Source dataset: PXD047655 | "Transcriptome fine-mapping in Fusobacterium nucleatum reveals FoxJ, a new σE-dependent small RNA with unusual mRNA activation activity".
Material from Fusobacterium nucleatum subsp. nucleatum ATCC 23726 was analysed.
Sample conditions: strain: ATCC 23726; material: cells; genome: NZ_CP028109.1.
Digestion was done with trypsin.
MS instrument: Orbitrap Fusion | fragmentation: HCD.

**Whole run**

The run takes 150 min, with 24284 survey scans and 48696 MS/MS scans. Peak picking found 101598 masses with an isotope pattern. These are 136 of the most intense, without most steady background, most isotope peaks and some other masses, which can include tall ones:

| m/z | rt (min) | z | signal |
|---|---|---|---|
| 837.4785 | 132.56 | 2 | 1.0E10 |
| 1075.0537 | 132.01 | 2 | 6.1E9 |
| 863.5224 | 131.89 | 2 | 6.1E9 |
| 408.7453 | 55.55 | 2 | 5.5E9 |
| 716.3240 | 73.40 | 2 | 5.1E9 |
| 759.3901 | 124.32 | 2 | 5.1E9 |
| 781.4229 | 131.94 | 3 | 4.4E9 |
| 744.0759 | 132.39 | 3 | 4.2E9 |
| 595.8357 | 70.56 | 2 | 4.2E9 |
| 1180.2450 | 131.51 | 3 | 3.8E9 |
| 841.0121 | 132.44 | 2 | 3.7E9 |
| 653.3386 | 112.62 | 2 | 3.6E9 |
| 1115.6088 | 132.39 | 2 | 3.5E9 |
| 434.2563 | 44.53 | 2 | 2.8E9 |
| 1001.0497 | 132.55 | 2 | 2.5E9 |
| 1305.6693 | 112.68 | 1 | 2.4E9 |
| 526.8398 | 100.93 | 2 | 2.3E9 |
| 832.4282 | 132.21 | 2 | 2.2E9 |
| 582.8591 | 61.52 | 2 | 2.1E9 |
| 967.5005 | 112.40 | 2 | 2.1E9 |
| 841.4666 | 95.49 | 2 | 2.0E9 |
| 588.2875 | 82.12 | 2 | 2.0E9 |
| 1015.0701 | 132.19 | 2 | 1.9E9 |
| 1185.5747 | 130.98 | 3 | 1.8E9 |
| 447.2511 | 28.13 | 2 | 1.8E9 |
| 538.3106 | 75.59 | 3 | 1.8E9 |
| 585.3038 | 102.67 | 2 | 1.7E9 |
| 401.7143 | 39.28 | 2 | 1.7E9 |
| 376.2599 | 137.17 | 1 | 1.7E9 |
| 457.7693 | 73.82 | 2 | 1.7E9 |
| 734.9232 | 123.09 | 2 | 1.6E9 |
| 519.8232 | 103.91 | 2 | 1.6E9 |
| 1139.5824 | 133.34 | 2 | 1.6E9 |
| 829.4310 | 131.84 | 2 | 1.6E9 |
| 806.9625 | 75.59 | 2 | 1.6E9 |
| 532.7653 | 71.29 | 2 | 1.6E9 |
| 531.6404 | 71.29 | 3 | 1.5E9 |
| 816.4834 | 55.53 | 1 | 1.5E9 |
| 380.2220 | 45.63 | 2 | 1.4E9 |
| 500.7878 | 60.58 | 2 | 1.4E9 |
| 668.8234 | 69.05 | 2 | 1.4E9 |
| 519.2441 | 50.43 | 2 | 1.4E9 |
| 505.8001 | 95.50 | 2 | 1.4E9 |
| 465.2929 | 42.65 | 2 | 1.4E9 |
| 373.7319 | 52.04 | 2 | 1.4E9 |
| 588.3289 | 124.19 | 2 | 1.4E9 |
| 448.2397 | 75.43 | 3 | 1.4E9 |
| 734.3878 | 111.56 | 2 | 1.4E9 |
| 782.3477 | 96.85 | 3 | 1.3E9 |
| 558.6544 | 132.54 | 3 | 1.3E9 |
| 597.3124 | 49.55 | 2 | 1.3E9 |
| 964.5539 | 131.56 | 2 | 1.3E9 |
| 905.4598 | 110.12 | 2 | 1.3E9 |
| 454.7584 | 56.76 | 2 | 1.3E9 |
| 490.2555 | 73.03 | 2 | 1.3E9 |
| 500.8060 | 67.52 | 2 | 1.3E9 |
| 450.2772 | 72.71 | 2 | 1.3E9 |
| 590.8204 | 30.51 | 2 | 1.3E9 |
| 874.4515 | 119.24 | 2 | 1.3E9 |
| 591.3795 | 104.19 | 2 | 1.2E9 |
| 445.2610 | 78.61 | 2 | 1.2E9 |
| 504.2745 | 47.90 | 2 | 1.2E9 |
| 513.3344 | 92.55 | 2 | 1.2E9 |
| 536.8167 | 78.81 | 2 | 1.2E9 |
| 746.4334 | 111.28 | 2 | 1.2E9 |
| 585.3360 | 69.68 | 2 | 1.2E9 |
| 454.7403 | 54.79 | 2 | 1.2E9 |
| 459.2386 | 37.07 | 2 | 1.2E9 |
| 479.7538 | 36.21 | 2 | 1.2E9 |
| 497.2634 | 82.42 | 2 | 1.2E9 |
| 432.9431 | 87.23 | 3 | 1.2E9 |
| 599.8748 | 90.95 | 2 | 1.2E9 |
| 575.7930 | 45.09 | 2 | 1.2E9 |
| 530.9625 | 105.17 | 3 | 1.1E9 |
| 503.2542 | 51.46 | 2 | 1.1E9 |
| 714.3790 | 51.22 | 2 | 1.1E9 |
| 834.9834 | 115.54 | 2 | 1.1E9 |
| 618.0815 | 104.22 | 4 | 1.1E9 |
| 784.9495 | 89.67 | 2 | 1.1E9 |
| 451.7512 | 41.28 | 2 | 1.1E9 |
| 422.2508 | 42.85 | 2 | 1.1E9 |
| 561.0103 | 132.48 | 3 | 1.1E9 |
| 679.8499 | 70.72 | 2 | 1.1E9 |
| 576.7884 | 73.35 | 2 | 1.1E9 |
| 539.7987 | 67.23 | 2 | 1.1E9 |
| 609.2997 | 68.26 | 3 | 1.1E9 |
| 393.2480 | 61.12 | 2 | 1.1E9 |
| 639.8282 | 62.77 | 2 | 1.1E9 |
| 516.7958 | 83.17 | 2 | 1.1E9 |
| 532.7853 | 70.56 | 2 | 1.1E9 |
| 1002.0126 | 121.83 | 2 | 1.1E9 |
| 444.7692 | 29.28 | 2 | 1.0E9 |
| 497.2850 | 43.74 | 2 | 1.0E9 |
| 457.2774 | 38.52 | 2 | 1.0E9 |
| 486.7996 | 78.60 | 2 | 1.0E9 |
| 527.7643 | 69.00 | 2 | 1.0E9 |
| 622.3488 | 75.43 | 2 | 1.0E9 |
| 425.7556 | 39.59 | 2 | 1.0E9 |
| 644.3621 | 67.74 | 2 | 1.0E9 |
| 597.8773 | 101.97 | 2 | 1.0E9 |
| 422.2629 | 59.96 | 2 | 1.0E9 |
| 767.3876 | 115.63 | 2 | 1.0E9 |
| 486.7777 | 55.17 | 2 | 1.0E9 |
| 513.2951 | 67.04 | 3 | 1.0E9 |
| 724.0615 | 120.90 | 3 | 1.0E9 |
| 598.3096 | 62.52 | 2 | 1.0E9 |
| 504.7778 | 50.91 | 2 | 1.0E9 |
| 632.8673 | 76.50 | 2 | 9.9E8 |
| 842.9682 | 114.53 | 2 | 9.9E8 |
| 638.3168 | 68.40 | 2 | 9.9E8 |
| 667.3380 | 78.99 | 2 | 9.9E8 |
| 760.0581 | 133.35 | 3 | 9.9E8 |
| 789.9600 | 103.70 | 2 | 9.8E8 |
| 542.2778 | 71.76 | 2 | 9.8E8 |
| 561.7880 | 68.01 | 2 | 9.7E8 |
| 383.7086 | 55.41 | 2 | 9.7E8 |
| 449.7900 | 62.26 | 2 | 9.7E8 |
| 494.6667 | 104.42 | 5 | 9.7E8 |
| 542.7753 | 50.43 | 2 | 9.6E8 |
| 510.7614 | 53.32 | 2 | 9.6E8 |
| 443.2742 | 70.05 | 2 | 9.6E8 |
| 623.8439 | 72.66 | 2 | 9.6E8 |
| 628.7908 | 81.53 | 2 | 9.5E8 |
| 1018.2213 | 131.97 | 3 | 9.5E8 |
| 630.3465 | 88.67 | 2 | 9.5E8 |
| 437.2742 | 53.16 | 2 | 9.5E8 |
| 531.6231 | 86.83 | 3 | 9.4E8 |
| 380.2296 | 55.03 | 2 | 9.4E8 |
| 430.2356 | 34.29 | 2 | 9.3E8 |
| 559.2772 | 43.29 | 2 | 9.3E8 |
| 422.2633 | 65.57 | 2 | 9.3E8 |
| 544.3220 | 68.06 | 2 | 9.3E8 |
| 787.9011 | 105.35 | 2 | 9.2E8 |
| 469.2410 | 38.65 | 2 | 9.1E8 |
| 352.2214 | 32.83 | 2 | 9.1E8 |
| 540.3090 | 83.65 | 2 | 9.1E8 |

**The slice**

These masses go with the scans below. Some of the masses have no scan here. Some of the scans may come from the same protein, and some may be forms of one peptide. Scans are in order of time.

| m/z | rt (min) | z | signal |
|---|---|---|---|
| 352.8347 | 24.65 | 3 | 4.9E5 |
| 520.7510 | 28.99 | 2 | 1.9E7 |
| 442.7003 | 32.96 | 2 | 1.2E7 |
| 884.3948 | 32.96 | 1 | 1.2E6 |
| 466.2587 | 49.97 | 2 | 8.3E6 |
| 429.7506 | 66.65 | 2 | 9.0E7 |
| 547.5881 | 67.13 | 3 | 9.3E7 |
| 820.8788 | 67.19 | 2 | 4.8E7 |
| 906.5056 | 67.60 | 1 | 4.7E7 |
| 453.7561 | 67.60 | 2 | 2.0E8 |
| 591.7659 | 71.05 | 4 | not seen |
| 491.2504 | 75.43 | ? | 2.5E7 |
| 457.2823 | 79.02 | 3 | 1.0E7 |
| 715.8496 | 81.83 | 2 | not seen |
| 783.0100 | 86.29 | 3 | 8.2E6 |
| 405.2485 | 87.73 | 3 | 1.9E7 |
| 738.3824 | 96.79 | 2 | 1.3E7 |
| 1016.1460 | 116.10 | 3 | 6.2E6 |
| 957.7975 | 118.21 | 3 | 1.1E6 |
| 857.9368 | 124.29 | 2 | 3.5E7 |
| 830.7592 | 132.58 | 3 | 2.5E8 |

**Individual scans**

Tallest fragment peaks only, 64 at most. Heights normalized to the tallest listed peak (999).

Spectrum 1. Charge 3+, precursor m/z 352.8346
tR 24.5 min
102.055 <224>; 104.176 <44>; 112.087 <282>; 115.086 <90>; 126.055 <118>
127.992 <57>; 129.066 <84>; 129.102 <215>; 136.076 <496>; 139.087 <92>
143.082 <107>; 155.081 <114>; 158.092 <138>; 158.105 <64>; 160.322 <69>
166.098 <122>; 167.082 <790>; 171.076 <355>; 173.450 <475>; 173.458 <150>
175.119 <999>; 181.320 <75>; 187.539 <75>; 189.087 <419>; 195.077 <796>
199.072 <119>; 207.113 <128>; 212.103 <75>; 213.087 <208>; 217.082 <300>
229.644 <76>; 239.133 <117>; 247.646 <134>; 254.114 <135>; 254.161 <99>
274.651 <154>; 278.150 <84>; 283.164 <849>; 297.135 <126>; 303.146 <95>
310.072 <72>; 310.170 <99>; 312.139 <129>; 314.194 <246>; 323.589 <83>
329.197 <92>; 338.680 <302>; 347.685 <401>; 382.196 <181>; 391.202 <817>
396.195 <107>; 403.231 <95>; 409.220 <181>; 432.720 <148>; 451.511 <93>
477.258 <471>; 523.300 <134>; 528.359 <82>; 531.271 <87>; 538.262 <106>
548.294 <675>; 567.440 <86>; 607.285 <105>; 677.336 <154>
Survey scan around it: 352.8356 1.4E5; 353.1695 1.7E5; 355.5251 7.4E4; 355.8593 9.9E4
Best hit: QM[Oxidation]SEAYRR
Probability correct: 99%
Source protein: Isoleucine--tRNA ligase (ileS, Q8RH47)
Matched peaks:
y1 +R 175.119
y3^2 +YR 247.646
y4^2 +A 283.164
y5^2 +E 347.685
y6^2 +S 391.202
y1-NH3 158.092
y2-NH3 314.194
y3-NH3 477.258
y3-NH3^2 239.133
y4-NH3 548.294
y4-NH3^2 274.651
y5-NH3 677.336
y5-H2O^2 338.680
y6-H2O^2 382.196
b2-CH4SO 212.103
int(SE-CO) 189.087
int(SE-H2O) 199.072
int(SE) 217.082
imm E 102.055
imm R-NH3 112.087
imm Y 136.076

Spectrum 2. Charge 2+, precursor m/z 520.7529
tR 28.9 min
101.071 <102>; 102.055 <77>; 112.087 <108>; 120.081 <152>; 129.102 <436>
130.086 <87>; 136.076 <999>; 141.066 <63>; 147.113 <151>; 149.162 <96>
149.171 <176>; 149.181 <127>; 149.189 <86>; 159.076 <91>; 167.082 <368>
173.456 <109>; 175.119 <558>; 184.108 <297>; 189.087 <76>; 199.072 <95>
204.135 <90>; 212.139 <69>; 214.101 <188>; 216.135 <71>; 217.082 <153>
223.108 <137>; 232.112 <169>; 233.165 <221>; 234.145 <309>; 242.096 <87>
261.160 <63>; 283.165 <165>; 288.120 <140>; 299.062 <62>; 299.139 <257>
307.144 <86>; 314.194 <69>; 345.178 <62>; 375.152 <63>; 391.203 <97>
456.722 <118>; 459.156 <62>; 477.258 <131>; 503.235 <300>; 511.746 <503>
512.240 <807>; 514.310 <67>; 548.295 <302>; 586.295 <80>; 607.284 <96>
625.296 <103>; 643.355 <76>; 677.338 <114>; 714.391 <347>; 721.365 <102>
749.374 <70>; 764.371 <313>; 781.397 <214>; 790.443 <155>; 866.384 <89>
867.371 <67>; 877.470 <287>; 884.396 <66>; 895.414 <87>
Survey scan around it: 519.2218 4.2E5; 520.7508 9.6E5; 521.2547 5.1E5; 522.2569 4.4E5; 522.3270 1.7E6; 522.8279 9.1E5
Against scan 1, the neutral mass is about 15.99 Da lighter. The peaks in common include that scan's y1, y4^2 and y6^2.
Best hit: QMSEAYRR
Probability correct: 95%
Source protein: Isoleucine--tRNA ligase (ileS, Q8RH47)
Matched peaks:
y1 +R 175.119
y4^2 +AYR 283.165
y6 +SE 781.397
y6^2 391.203
y7^2 +M 456.722
b7 866.384
y2-NH3 314.194
y3-NH3 477.258
y4-NH3 548.295
y5-NH3 677.338
y6-NH3 764.371
y7-NH3 895.414
b2-H2O 242.096
b4-NH3 459.156
a1 101.071
a2 232.112
parent-H2O^2 511.746
parent-NH3^2 512.240
int(SE-CO) 189.087
int(SE-H2O) 199.072
int(SE) 217.082
int(SEA) 288.120
imm E 102.055
imm R-NH3 112.087
imm Y 136.076

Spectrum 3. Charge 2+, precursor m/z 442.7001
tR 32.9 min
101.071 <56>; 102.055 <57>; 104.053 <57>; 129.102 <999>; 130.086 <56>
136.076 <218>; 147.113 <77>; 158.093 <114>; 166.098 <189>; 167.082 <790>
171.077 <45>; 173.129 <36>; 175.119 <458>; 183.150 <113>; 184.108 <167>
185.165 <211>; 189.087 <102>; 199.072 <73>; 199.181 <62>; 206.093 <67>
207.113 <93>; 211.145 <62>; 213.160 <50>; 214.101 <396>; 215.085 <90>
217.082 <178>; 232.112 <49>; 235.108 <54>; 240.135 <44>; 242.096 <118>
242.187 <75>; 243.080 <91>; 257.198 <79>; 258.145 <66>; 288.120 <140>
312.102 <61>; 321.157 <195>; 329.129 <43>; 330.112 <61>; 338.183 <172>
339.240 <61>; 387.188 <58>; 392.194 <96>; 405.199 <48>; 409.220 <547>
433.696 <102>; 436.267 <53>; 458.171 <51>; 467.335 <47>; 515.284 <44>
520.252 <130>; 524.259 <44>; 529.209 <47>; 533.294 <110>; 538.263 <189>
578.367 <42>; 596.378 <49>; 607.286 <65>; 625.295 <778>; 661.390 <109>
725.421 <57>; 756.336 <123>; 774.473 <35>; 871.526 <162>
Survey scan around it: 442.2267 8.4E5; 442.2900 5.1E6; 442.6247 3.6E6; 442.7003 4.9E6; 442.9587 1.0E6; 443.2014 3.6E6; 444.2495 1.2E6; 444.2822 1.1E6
Best hit: QMSEAYR
Probability correct: 99%
Source protein: Isoleucine--tRNA ligase (ileS, Q8RH47)
Matched peaks:
y1 +R 175.119
y2 +Y 338.183
y3 +A 409.220
y4 +E 538.263
y5 +S 625.295
y6 +M 756.336
y1-NH3 158.093
y2-NH3 321.157
y3-NH3 392.194
y4-H2O 520.252
y5-H2O 607.286
b2-H2O 242.096
b2-NH3 243.080
b3-H2O 329.129
b3-NH3 330.112
b4-H2O 458.171
b5-H2O 529.209
a1 101.071
a2 232.112
parent-H2O^2 433.696
int(SE-CO) 189.087
int(SE-H2O) 199.072
int(AY-CO) 207.113
int(SE) 217.082
int(AY) 235.108
int(SEA) 288.120
imm E 102.055
imm M 104.053
imm Y 136.076
Probably mixed in: VLLKPIKKEEK, charge 3, m/z 442.29; its peaks: y1 147.113, b2 213.160, y3 405.199, y4 533.294, y5 661.390, y6 774.473, y7 871.526

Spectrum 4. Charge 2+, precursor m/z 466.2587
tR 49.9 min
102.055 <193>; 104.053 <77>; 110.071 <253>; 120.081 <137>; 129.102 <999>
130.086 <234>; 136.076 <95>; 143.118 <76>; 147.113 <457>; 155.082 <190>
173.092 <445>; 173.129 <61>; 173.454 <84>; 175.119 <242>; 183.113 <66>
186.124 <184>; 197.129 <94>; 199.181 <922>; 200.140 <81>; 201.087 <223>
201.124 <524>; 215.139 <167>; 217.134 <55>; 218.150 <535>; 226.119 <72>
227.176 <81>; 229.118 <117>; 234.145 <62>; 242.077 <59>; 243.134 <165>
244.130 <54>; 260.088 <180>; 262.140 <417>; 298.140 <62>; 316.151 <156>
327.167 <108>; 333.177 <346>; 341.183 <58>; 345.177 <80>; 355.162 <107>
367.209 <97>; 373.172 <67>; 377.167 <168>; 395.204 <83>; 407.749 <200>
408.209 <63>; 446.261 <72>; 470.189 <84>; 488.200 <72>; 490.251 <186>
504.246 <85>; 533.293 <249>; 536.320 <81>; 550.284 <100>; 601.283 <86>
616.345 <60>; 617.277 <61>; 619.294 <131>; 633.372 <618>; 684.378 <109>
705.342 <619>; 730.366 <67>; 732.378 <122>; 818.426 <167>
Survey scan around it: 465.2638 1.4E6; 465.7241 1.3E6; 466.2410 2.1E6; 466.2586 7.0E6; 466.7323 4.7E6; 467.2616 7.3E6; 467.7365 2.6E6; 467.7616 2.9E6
Best hit: IIGN[Deamidated]SLDAK
Probability correct: 98%
Source protein: Isoleucine--tRNA ligase (ileS, Q8RH47)
Matched peaks:
y1 +K 147.113
y2 +A 218.150
y3 +D 333.177
y4 +L 446.261
y5 +S 533.293
y7 +GN[Deamidated] 705.342
y8 +I 818.426
b2 +II 227.176
y1-H2O 129.102
y1-NH3 130.086
y2-H2O 200.140
y2-NH3 201.124
y3-NH3 316.151
a2 199.181
int(GN[Deamidated]S-H2O) 242.077
int(GN[Deamidated]S) 260.088
int(IGN[Deamidated]S) 373.172

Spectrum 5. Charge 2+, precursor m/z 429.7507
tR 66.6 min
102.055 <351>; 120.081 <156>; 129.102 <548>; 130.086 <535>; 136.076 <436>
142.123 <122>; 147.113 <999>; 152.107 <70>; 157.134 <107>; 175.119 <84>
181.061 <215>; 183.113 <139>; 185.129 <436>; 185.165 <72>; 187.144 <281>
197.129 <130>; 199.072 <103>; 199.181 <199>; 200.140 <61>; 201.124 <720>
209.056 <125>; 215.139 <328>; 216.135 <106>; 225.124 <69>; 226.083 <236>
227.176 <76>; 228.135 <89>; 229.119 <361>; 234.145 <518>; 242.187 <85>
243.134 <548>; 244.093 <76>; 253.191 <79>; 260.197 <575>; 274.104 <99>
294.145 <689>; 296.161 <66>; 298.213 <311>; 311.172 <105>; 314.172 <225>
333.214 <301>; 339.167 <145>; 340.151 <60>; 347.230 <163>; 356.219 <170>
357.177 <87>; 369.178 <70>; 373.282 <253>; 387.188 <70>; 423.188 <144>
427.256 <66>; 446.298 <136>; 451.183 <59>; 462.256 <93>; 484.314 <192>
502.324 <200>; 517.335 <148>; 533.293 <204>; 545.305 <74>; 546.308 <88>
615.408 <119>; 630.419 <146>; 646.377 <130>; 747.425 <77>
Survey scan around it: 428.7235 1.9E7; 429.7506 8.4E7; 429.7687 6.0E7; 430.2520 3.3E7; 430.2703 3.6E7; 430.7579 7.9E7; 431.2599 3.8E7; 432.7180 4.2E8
Best hit: ENLELLK
Probability correct: 45%
Close rivals: ENIELLK 45%
Source protein: Isoleucine--tRNA ligase (ileS, Q8RH47)
Matched peaks for the leading candidate:
y1 +K 147.113
y2 +L 260.197
y3 +L 373.282
y4 +E 502.324
y5 +L 615.408
b2 +EN 244.093
b3 +L 357.177
y1-H2O 129.102
y1-NH3 130.086
y2-H2O 242.187
y4-H2O 484.314
b2-H2O 226.083
b3-H2O 339.167
b3-NH3 340.151
a1 102.055
int(LEL) 356.219
Probably mixed in: VELALVSK, charge 2, m/z 429.77; its peaks: b2 229.119, y2 234.145, y3 333.214, y4 446.298, y5 517.335, y6 630.419

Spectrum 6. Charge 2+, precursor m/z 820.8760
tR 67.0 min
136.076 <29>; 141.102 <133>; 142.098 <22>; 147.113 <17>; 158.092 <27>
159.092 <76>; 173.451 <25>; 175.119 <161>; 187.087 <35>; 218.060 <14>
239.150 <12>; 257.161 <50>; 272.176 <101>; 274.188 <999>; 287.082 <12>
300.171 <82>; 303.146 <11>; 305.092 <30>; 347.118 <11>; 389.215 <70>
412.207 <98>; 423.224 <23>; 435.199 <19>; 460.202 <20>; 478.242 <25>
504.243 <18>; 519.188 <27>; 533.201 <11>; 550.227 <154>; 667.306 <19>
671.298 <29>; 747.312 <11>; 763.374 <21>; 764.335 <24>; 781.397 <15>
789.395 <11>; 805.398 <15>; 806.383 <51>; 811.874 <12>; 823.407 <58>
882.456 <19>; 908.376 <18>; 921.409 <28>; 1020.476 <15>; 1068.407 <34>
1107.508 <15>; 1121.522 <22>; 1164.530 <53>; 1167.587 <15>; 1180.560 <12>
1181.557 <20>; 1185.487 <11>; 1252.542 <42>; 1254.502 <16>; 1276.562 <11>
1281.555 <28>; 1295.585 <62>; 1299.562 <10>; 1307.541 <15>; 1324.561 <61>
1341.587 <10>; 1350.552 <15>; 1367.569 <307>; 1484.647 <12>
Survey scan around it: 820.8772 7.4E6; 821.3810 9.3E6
Best hit: LWC[Carbamidomethyl]GSVDYRDDVR
Probability correct: 99%
Source protein: Isoleucine--tRNA ligase (ileS, Q8RH47)
Matched peaks:
y1 +R 175.119
y2 +V 274.188
y3 +D 389.215
y4 +D 504.243
y6 +YR 823.407
y6^2 412.207
y10 1181.557
y11 +C[Carbamidomethyl] 1341.587
y11^2 671.298
y12^2 +W 764.335
b2 +LW 300.171
b3 +C[Carbamidomethyl] 460.202
b10 1252.542
b11 +D 1367.569
y1-NH3 158.092
y2-NH3 257.161
y6-H2O 805.398
y6-NH3 806.383
y7-NH3 921.409
y8-NH3 1020.476
y9-NH3 1107.508
y10-NH3 1164.530
y11-NH3 1324.561
b11-NH3 1350.552
a2 272.176
parent-H2O^2 811.874
int(C[Carbamidomethyl]G) 218.060
int(C[Carbamidomethyl]GS-H2O) 287.082
int(C[Carbamidomethyl]GS) 305.092
int(WC[Carbamidomethyl]) 347.118
int(DYR) 435.199
int(DYRD) 550.227
imm Y 136.076
imm W 159.092

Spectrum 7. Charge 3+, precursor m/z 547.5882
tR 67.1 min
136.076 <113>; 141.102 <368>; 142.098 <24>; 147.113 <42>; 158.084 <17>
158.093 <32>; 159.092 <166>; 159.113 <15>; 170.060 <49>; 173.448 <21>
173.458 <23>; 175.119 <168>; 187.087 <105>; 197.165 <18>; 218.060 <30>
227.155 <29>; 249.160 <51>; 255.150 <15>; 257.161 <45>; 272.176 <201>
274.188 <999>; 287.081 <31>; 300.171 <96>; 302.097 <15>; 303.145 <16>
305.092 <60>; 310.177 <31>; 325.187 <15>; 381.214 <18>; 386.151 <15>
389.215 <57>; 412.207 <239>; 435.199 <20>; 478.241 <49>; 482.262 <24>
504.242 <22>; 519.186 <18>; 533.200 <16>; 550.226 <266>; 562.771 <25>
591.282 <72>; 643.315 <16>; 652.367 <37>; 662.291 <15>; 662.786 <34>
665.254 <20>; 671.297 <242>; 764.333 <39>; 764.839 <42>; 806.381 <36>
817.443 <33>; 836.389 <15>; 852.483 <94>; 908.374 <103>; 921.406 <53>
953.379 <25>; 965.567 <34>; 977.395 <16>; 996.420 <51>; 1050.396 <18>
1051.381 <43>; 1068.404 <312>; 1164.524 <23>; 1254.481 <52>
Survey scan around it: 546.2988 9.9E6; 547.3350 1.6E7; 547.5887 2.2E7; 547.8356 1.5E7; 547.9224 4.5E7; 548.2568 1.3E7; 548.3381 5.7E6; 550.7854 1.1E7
The same neutral mass as scan 6, at another charge and at about the same time. The peaks in common include that scan's b2, y1, y2, y3, y4, y6^2, y11^2 and y12^2.
Best hit: LWC[Carbamidomethyl]GSVDYRDDVR
Probability correct: 99%
Source protein: Isoleucine--tRNA ligase (ileS, Q8RH47)
Matched peaks:
y1 +R 175.119
y2 +V 274.188
y3 +D 389.215
y4 +D 504.242
y6^2 +YR 412.207
y9^2 +SVD 562.771
y10^2 +G 591.282
y11^2 +C[Carbamidomethyl] 671.297
y12^2 +W 764.333
b2 +LW 300.171
y1-NH3 158.093
y2-NH3 257.161
y5-NH3 643.315
y6-NH3 806.381
y7-NH3 921.406
y10-NH3 1164.524
y11-H2O^2 662.291
y11-NH3^2 662.786
a2 272.176
int(C[Carbamidomethyl]G) 218.060
int(C[Carbamidomethyl]GS-H2O) 287.081
int(C[Carbamidomethyl]GS) 305.092
int(DYR) 435.199
int(DYRD) 550.226
imm Y 136.076
imm W 159.092
y12^2 M+1 764.839

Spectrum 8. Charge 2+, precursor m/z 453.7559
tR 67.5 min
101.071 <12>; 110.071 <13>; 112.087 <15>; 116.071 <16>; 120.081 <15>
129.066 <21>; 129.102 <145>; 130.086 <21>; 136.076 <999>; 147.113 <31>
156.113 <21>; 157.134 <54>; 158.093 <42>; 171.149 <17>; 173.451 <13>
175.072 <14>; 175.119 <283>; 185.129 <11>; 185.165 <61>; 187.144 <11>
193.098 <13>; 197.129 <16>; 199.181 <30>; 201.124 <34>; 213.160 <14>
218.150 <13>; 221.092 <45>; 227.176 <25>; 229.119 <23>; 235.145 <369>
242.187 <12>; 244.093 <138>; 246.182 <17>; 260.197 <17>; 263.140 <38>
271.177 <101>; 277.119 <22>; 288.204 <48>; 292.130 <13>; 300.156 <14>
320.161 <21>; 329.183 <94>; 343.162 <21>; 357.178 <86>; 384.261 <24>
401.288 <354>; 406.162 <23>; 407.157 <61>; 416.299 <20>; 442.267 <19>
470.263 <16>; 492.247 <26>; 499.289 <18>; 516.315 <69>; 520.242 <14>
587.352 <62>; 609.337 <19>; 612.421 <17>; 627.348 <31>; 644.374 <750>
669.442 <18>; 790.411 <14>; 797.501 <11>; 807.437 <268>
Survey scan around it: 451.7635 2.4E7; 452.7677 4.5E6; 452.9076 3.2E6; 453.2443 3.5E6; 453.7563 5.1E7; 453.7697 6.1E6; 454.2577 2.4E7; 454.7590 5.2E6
Best hit: VYGADILR
Probability correct: 99%
Source protein: Isoleucine--tRNA ligase (ileS, Q8RH47)
Matched peaks:
y1 +R 175.119
y2 +L 288.204
y3 +I 401.288
y4 +D 516.315
y5 +A 587.352
y6 +G 644.374
y7 +Y 807.437
b2 +VY 263.140
b3 +G 320.161
y1-NH3 158.093
y2-NH3 271.177
y3-NH3 384.261
y4-NH3 499.289
y6-NH3 627.348
y7-NH3 790.411
a2 235.145
int(GA-CO) 101.071
int(GA) 129.066
int(YG-CO) 193.098
int(IL-CO) 199.181
int(DI-CO) 201.124
int(YG) 221.092
int(IL) 227.176
int(DI) 229.119
int(GAD) 244.093
int(YGA) 292.130
int(ADI) 300.156
int(GADI) 357.178
int(YGAD) 407.157
imm R-NH3 112.087
imm Y 136.076

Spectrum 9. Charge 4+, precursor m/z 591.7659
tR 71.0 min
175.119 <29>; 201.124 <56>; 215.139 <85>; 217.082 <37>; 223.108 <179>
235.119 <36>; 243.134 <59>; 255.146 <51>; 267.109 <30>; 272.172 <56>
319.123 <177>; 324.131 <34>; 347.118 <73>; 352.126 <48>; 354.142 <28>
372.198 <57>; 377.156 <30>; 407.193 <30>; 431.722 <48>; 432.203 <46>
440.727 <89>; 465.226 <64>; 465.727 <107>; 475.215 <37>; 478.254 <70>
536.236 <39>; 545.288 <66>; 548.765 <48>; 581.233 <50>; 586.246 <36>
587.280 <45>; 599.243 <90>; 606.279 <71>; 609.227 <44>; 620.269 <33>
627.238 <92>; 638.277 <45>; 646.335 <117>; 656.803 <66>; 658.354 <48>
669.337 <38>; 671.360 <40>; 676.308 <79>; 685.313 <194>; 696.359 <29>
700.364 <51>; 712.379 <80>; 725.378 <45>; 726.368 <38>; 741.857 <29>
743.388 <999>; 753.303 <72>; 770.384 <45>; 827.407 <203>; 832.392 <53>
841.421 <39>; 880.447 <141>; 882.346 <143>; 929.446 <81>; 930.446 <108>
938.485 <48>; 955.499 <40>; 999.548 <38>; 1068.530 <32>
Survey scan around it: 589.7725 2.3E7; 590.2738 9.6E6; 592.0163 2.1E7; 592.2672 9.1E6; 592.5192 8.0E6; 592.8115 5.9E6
Best hit: C[Carbamidomethyl]WKYDELGTDSEHPTLC[Carbamidomethyl]PR
Probability correct: 99%
Source protein: Isoleucine--tRNA ligase (ileS, Q8RH47)
Matched peaks:
y1 +R 175.119
y2 +P 272.172
y3 +C[Carbamidomethyl] 432.203
y4 +L 545.288
y5 +T 646.335
y6 +P 743.388
y6^2 372.198
y7 +H 880.447
y7^2 440.727
y9^2 +SE 548.765
y10^2 +D 606.279
y11^2 +T 656.803
y12^2 +G 685.313
y13^2 +L 741.857
b2 +C[Carbamidomethyl]W 347.118
b3 +K 475.215
b4 +Y 638.277
b5 +D 753.303
b5^2 377.156
b6 +E 882.346
y2-NH3 255.146
y6-H2O 725.378
y6-NH3 726.368
y7-H2O^2 431.722
y12-H2O^2 676.308
b4-H2O 620.269
a2 319.123
int(TL) 215.139
int(TD) 217.082
int(HP) 235.119
int(EL) 243.134
int(EH) 267.109
int(SEH) 354.142
int(KYD) 407.193
int(KYDE) 536.236

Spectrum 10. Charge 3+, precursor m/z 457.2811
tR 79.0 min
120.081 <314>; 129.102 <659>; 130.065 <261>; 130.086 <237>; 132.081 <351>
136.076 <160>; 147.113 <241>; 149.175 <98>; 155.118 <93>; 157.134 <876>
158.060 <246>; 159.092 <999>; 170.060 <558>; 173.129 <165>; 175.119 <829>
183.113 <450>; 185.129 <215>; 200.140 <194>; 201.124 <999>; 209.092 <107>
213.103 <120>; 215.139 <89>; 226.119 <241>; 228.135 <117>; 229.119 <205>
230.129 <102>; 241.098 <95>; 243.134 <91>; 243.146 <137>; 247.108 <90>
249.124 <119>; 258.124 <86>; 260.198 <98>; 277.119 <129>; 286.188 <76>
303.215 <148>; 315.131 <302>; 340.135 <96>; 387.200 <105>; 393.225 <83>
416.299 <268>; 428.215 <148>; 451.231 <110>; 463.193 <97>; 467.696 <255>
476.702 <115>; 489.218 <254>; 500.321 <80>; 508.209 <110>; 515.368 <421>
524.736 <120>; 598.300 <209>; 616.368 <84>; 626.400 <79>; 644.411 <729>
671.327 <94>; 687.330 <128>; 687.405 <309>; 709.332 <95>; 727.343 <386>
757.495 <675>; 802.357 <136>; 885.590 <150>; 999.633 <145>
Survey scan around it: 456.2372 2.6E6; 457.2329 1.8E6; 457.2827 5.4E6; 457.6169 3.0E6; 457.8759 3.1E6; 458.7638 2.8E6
Best hit: WALNKLEVLKR
Probability correct: 99%
Source protein: Isoleucine--tRNA ligase (ileS, Q8RH47)
Matched peaks:
y1 +R 175.119
y2 +K 303.215
y3 +L 416.299
y4 +V 515.368
y5 +E 644.411
y6 +L 757.495
y7 +K 885.590
y8 +N 999.633
y8^2 500.321
b2 +WA 258.124
y2-NH3 286.188
y3-NH3^2 200.140
y5-H2O 626.400
a2 230.129
imm W 159.092

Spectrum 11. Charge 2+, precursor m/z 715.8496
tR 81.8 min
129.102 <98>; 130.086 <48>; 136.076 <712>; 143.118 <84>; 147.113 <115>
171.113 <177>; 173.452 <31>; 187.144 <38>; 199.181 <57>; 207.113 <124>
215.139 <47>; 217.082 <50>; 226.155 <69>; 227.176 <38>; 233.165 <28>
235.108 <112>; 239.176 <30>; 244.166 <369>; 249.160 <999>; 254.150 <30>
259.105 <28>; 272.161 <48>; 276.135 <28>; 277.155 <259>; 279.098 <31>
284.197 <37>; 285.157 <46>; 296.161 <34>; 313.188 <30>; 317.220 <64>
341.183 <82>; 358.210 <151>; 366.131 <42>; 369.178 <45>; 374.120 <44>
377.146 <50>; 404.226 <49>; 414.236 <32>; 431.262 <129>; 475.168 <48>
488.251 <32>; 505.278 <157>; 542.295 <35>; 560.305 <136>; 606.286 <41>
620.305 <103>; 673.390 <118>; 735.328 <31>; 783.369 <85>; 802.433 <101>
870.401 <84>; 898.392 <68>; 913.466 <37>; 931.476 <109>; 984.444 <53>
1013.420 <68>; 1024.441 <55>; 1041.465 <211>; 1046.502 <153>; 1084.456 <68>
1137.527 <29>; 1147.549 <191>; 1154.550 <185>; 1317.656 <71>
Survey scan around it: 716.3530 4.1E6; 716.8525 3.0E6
Best hit: YILGNSYDFNPK
Probability correct: 99%
Source protein: Isoleucine--tRNA ligase (ileS, Q8RH47)
Matched peaks:
y1 +K 147.113
y2 +P 244.166
y3 +N 358.210
y4 +F 505.278
y5 +D 620.305
y6 +Y 783.369
y7 +S 870.401
y8 +N 984.444
y9 +G 1041.465
y10 +L 1154.550
b2 +YI 277.155
y1-H2O 129.102
y1-NH3 130.086
y2-H2O 226.155
y3-NH3 341.183
y4-NH3 488.251
y9-NH3 1024.441
y10-NH3 1137.527
a2 249.160
int(IL-CO) 199.181
int(IL) 227.176
int(GNS) 259.105
int(YD) 279.098
int(LGN) 285.157
int(SYD) 366.131
int(DFN) 377.146
imm Y 136.076
Probably mixed in: IGLTDEEIENGLK, charge 2, m/z 715.87; its peaks: b2 171.113, b3 284.197, y3 317.220, y4 431.262, y5 560.305, y6 673.390, y7 802.433, y8 931.476, y9 1046.502, y10 1147.549, y12 1317.656

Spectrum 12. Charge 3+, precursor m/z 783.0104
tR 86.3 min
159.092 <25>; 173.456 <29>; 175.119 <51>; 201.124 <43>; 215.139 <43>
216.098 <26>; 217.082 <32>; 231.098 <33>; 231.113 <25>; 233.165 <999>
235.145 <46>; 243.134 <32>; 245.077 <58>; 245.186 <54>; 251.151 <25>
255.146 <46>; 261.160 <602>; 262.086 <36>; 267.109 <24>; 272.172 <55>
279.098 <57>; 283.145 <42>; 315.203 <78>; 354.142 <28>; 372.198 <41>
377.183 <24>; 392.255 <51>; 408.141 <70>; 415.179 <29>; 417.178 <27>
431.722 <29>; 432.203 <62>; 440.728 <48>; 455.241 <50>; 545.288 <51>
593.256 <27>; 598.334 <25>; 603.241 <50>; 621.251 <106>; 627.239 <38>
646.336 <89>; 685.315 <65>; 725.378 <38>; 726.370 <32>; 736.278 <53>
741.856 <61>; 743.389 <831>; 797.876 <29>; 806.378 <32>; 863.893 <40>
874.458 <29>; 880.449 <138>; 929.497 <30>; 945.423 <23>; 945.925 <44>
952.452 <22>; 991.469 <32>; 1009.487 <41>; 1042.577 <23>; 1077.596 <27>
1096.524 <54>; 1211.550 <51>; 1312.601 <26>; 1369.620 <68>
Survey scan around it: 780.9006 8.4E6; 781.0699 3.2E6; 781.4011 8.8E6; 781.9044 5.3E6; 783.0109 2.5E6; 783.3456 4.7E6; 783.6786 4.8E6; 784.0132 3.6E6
Against scan 9, this peptide measures about 17.03 Da lighter. The peaks in common include scan 9's y4, y5, y6, y6^2, y7, y7^2, y12^2 and y13^2. Moved by the same mass: scan 9's b4 to 621.251, b5 to 736.278.
Best hit: C[Pyro-carbamidomethyl]WKYDELGTDSEHPTLC[Carbamidomethyl]PR
Probability correct: 70%
Close rivals: another sequence or form 30%
Source protein: Isoleucine--tRNA ligase (ileS, Q8RH47), if the peptide is right
Matched peaks:
y1 +R 175.119
y2 +P 272.172
y3 +C[Carbamidomethyl] 432.203
y4 +L 545.288
y5 +T 646.336
y6 +P 743.389
y6^2 372.198
y7 +H 880.449
y7^2 440.728
y8 +E 1009.487
y9 +S 1096.524
y10 +D 1211.550
y11 +T 1312.601
y12 +G 1369.620
y12^2 685.315
y13^2 +L 741.856
y14^2 +E 806.378
y15^2 +D 863.893
y16^2 +Y 945.423
b4 621.251
b5 +D 736.278
y2-NH3 255.146
y3-NH3 415.179
y6-H2O 725.378
y6-NH3 726.370
y7-H2O^2 431.722
b4-H2O 603.241
a4 593.256
int(TL) 215.139
int(TD) 217.082
int(EL) 243.134
int(DE) 245.077
int(EH) 267.109
int(YD) 279.098
int(SEH) 354.142
int(YDE) 408.141
imm W 159.092
y16^2 M+1 945.925

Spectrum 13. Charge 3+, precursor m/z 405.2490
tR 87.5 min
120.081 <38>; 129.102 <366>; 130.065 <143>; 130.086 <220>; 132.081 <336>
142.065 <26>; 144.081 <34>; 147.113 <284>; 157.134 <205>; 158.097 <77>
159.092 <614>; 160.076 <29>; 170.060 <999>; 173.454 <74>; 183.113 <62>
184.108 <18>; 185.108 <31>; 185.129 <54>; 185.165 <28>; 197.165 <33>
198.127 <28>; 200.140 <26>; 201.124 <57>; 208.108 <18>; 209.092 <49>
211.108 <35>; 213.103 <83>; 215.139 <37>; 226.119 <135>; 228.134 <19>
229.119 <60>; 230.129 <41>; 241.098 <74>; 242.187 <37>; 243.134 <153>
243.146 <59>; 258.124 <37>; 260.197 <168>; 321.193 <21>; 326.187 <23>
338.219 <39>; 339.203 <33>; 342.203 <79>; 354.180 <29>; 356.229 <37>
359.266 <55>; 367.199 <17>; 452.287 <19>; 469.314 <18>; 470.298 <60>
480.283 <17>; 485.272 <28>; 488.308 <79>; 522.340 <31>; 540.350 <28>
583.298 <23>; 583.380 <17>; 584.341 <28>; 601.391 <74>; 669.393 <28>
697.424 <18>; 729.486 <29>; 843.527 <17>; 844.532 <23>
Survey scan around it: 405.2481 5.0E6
Compared with scan 10, the neutral mass is about 156.10 Da lighter. The peaks in common include scan 10's b2. Moved by the same mass: that scan's y2 to 147.113 (y1 here), y3 to 260.197 (y2 here), y4 to 359.266 (y3 here), y5 to 488.308 (y4 here), y6 to 601.391 (y5 here).
Best hit: WALNKLEVLK
Probability correct: 99%
Source protein: Isoleucine--tRNA ligase (ileS, Q8RH47)
Matched peaks:
y1 +K 147.113
y2 +L 260.197
y3 +V 359.266
y4 +E 488.308
y5 +L 601.391
y6 +K 729.486
y7 +N 843.527
b2 +WA 258.124
y1-H2O 129.102
y1-NH3 130.086
y2-H2O 242.187
y4-H2O 470.298
y5-H2O 583.380
a2 230.129
int(LEV) 342.203
int(LNK) 356.229
int(LNKL) 469.314
int(NKLE) 485.272
imm W 159.092

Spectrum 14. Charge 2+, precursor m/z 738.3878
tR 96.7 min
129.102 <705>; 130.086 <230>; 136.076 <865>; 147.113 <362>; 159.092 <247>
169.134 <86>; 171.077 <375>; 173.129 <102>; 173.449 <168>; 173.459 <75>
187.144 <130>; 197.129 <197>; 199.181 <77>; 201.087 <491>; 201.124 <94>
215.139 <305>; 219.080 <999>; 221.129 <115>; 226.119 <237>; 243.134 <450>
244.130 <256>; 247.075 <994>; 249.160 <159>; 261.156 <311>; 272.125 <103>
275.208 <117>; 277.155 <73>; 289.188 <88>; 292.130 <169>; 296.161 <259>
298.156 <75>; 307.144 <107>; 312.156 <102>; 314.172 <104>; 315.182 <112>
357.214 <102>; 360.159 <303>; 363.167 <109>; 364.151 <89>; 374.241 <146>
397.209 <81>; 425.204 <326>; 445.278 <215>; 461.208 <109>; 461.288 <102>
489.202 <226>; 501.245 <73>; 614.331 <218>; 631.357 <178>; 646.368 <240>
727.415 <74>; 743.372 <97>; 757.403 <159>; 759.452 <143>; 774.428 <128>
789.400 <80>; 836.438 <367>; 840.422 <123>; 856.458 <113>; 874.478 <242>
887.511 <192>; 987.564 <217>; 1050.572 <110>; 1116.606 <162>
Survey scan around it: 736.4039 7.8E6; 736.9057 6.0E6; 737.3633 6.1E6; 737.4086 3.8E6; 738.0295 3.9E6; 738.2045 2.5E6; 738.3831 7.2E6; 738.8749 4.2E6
Best hit: DMLEIDKWALNK
Probability correct: 90%
Source protein: Isoleucine--tRNA ligase (ileS, Q8RH47)
Matched peaks:
y1 +K 147.113
y2 +N 261.156
y3 +L 374.241
y4 +A 445.278
y5 +W 631.357
y6 +K 759.452
y7 +D 874.478
y8 +I 987.564
y9 +E 1116.606
b2 +DM 247.075
b3 +L 360.159
b4 +E 489.202
y1-H2O 129.102
y1-NH3 130.086
y2-NH3 244.130
y3-NH3 357.214
y5-NH3 614.331
a2 219.080
a4 461.208
int(LE-CO) 215.139
int(LE) 243.134
int(KW) 315.182
int(DKWA) 501.245
imm W 159.092
Probably mixed in: GAYAIYKDSGFTFEELEAAK, charge 3, m/z 737.36; its peaks: y3 289.188, b3 292.130, b4 363.167, y7 789.400

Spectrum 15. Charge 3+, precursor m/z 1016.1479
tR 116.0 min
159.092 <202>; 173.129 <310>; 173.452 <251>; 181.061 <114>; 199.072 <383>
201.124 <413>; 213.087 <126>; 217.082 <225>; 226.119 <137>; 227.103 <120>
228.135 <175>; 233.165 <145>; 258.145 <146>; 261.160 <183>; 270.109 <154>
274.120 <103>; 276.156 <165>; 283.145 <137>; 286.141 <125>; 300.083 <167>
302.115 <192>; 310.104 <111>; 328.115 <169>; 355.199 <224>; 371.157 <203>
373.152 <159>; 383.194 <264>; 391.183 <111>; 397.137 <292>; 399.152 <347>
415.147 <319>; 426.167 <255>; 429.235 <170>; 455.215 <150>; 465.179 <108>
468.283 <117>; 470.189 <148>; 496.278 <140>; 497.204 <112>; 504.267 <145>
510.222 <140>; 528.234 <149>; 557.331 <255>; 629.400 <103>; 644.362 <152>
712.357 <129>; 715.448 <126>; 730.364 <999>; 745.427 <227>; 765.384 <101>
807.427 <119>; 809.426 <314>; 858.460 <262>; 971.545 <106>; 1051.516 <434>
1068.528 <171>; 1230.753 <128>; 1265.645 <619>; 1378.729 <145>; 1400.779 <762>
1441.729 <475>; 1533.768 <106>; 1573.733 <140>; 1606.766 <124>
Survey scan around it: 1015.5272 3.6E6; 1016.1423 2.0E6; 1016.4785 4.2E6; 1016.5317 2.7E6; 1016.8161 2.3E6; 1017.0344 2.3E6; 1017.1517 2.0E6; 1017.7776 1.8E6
Best hit: ESESIFLADWYVNNDEYLKPELDEK
Probability correct: 90%
Source protein: Isoleucine--tRNA ligase (ileS, Q8RH47)
Matched peaks:
y2 +EK 276.156
y3 +D 391.183
y4 +L 504.267
y6 +PE 730.364
y7 +K 858.460
y8 +L 971.545
y13 1606.766
b2 +ES 217.082
y2-H2O 258.145
y6-H2O 712.357
b2-H2O 199.072
b3-H2O 328.115
b4-H2O 415.147
b5-H2O 528.234
int(KPE) 355.199
int(ADW) 373.152
int(PELD) 455.215
int(DWY) 465.179
int(LKPE) 468.283
imm W 159.092
Probably mixed in: GITPDGIIPDFVYSPEIAK, charge 2, m/z 1016.54; its peaks: y5 557.331, y6 644.362, y7 807.427, y11 1265.645, y12 1378.729

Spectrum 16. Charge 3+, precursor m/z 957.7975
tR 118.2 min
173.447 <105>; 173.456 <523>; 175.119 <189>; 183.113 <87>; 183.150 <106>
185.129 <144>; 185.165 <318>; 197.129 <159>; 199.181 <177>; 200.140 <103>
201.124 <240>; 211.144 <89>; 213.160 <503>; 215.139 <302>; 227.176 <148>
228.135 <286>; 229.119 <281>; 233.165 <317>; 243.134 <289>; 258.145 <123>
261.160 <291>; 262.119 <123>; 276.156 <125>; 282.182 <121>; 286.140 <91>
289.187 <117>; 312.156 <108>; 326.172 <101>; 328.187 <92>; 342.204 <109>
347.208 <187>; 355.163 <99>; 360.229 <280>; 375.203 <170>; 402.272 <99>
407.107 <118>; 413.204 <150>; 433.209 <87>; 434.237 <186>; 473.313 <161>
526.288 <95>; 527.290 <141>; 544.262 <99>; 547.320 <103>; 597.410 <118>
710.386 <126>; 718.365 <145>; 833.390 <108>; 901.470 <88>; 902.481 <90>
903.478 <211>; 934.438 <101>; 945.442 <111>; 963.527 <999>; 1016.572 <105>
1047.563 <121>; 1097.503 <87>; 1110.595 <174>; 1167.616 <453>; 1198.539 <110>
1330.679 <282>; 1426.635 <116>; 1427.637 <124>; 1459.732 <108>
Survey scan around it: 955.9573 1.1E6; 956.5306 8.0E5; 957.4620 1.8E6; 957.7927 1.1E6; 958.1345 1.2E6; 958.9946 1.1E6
Best hit: IVFIVSDLEVVDSADGNYTDAEEIEK selected as M+1
Probability correct: 60%
Close rivals: IVFIVSDLEVVDSADGN[Deamidated]YTDAEEIEK 30%
Source protein: Isoleucine--tRNA ligase (ileS, Q8RH47)
Matched peaks for the leading candidate:
y2 +EK 276.156
y6 718.365
y7 +D 833.390
y8 +T 934.438
y9 +Y 1097.503
b2 +IV 213.160
b3 +F 360.229
b4 +I 473.313
b9 1016.572
y2-H2O 258.145
a2 185.165

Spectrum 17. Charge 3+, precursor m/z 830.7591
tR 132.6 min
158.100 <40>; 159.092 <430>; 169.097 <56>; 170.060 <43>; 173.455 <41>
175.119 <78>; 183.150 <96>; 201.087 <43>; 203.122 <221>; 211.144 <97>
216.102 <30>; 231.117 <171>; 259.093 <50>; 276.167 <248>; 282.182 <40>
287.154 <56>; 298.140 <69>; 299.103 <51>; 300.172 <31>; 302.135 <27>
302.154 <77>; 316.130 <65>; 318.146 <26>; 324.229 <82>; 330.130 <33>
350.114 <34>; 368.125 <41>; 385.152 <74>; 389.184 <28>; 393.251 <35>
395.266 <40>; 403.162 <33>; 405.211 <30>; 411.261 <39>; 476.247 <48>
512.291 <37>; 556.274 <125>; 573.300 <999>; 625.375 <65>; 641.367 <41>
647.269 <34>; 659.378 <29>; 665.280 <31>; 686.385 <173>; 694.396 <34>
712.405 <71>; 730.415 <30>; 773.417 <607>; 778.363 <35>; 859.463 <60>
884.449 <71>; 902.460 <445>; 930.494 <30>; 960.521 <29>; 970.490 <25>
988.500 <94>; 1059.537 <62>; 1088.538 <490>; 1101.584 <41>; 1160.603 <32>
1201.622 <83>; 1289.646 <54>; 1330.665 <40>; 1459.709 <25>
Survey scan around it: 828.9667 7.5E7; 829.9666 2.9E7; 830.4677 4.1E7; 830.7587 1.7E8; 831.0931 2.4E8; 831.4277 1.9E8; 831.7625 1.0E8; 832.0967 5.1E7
Best hit: MVAPILSFTAEEIWESLPAETR
Probability correct: 50%
Close rivals: MVAPILSFTAEEIWESIPAETR 50%
Source protein: Isoleucine--tRNA ligase (ileS, Q8RH47)
Matched peaks for the leading candidate:
y1 +R 175.119
y2 +T 276.167
y3 +E 405.211
y4 +A 476.247
y5 +P 573.300
y5^2 287.154
y6 +L 686.385
y7 +S 773.417
y8 +E 902.460
y9 +W 1088.538
y10 +I 1201.622
y11 +E 1330.665
y12 +E 1459.709
b2 +MV 231.117
b3 +A 302.154
b5 +PI 512.291
b6 +L 625.375
b7 +S 712.405
b9 +FT 960.521
b11 +AE 1160.603
b12 +E 1289.646
y5-NH3 556.274
y8-H2O 884.449
b7-H2O 694.396
a2 203.122
int(AP) 169.097
int(PI-CO) 183.150
int(AE) 201.087
int(PI) 211.144
int(EE) 259.093
int(API) 282.182
int(PAE) 298.140
int(IW) 300.172
int(TAE) 302.135
int(WE) 316.130
int(PIL) 324.229
int(AEE) 330.130
int(WES-H2O) 385.152
int(APIL) 395.266
int(WES) 403.162
int(PILS) 411.261
int(PILSFT) 659.378
imm W 159.092

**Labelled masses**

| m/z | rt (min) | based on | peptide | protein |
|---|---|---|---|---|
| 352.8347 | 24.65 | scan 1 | QM[Oxidation]SEAYRR | ileS |
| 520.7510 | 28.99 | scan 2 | QMSEAYRR | ileS |
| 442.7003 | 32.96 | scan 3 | QMSEAYR | ileS |
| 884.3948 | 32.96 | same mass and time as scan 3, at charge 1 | QMSEAYR | ileS |
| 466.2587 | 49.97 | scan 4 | IIGN[Deamidated]SLDAK | ileS |
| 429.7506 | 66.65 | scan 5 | ENLELLK (I or L uncertain) | ileS |
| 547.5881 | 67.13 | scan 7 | LWC[Carbamidomethyl]GSVDYRDDVR | ileS |
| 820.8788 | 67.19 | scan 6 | LWC[Carbamidomethyl]GSVDYRDDVR | ileS |
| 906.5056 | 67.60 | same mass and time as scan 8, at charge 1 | VYGADILR | ileS |
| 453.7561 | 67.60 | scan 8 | VYGADILR | ileS |
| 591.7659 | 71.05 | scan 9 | C[Carbamidomethyl]WKYDELGTDSEHPTLC[Carbamidomethyl]PR | ileS |
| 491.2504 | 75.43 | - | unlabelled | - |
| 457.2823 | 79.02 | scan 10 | WALNKLEVLKR | ileS |
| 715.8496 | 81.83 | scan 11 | YILGNSYDFNPK | ileS |
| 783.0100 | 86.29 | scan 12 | C[Pyro-carbamidomethyl]WKYDELGTDSEHPTLC[Carbamidomethyl]PR (uncertain) | ileS, if the peptide is right |
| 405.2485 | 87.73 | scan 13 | WALNKLEVLK | ileS |
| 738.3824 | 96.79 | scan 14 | DMLEIDKWALNK | ileS |
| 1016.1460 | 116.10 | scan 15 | ESESIFLADWYVNNDEYLKPELDEK | ileS |
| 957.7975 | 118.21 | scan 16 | IVFIVSDLEVVDSADGNYTDAEEIEK selected as M+1 (uncertain) | ileS |
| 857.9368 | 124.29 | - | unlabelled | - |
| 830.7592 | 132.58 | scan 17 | MVAPILSFTAEEIWESLPAETR (I or L uncertain) | ileS |

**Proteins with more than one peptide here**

- Scans 1, 2, 3, 4, 5, 6, 7, 8, 9, 10, 11, 13, 14, 15, 16 and 17: 14 peptides of Isoleucine--tRNA ligase (ileS, Q8RH47). These scans cover residues 623-643, 651-658, 665-676, 684-701, 766-812, 837-845, 861-893 and 909-927 of its 933 residues. Scan 12 may belong here too.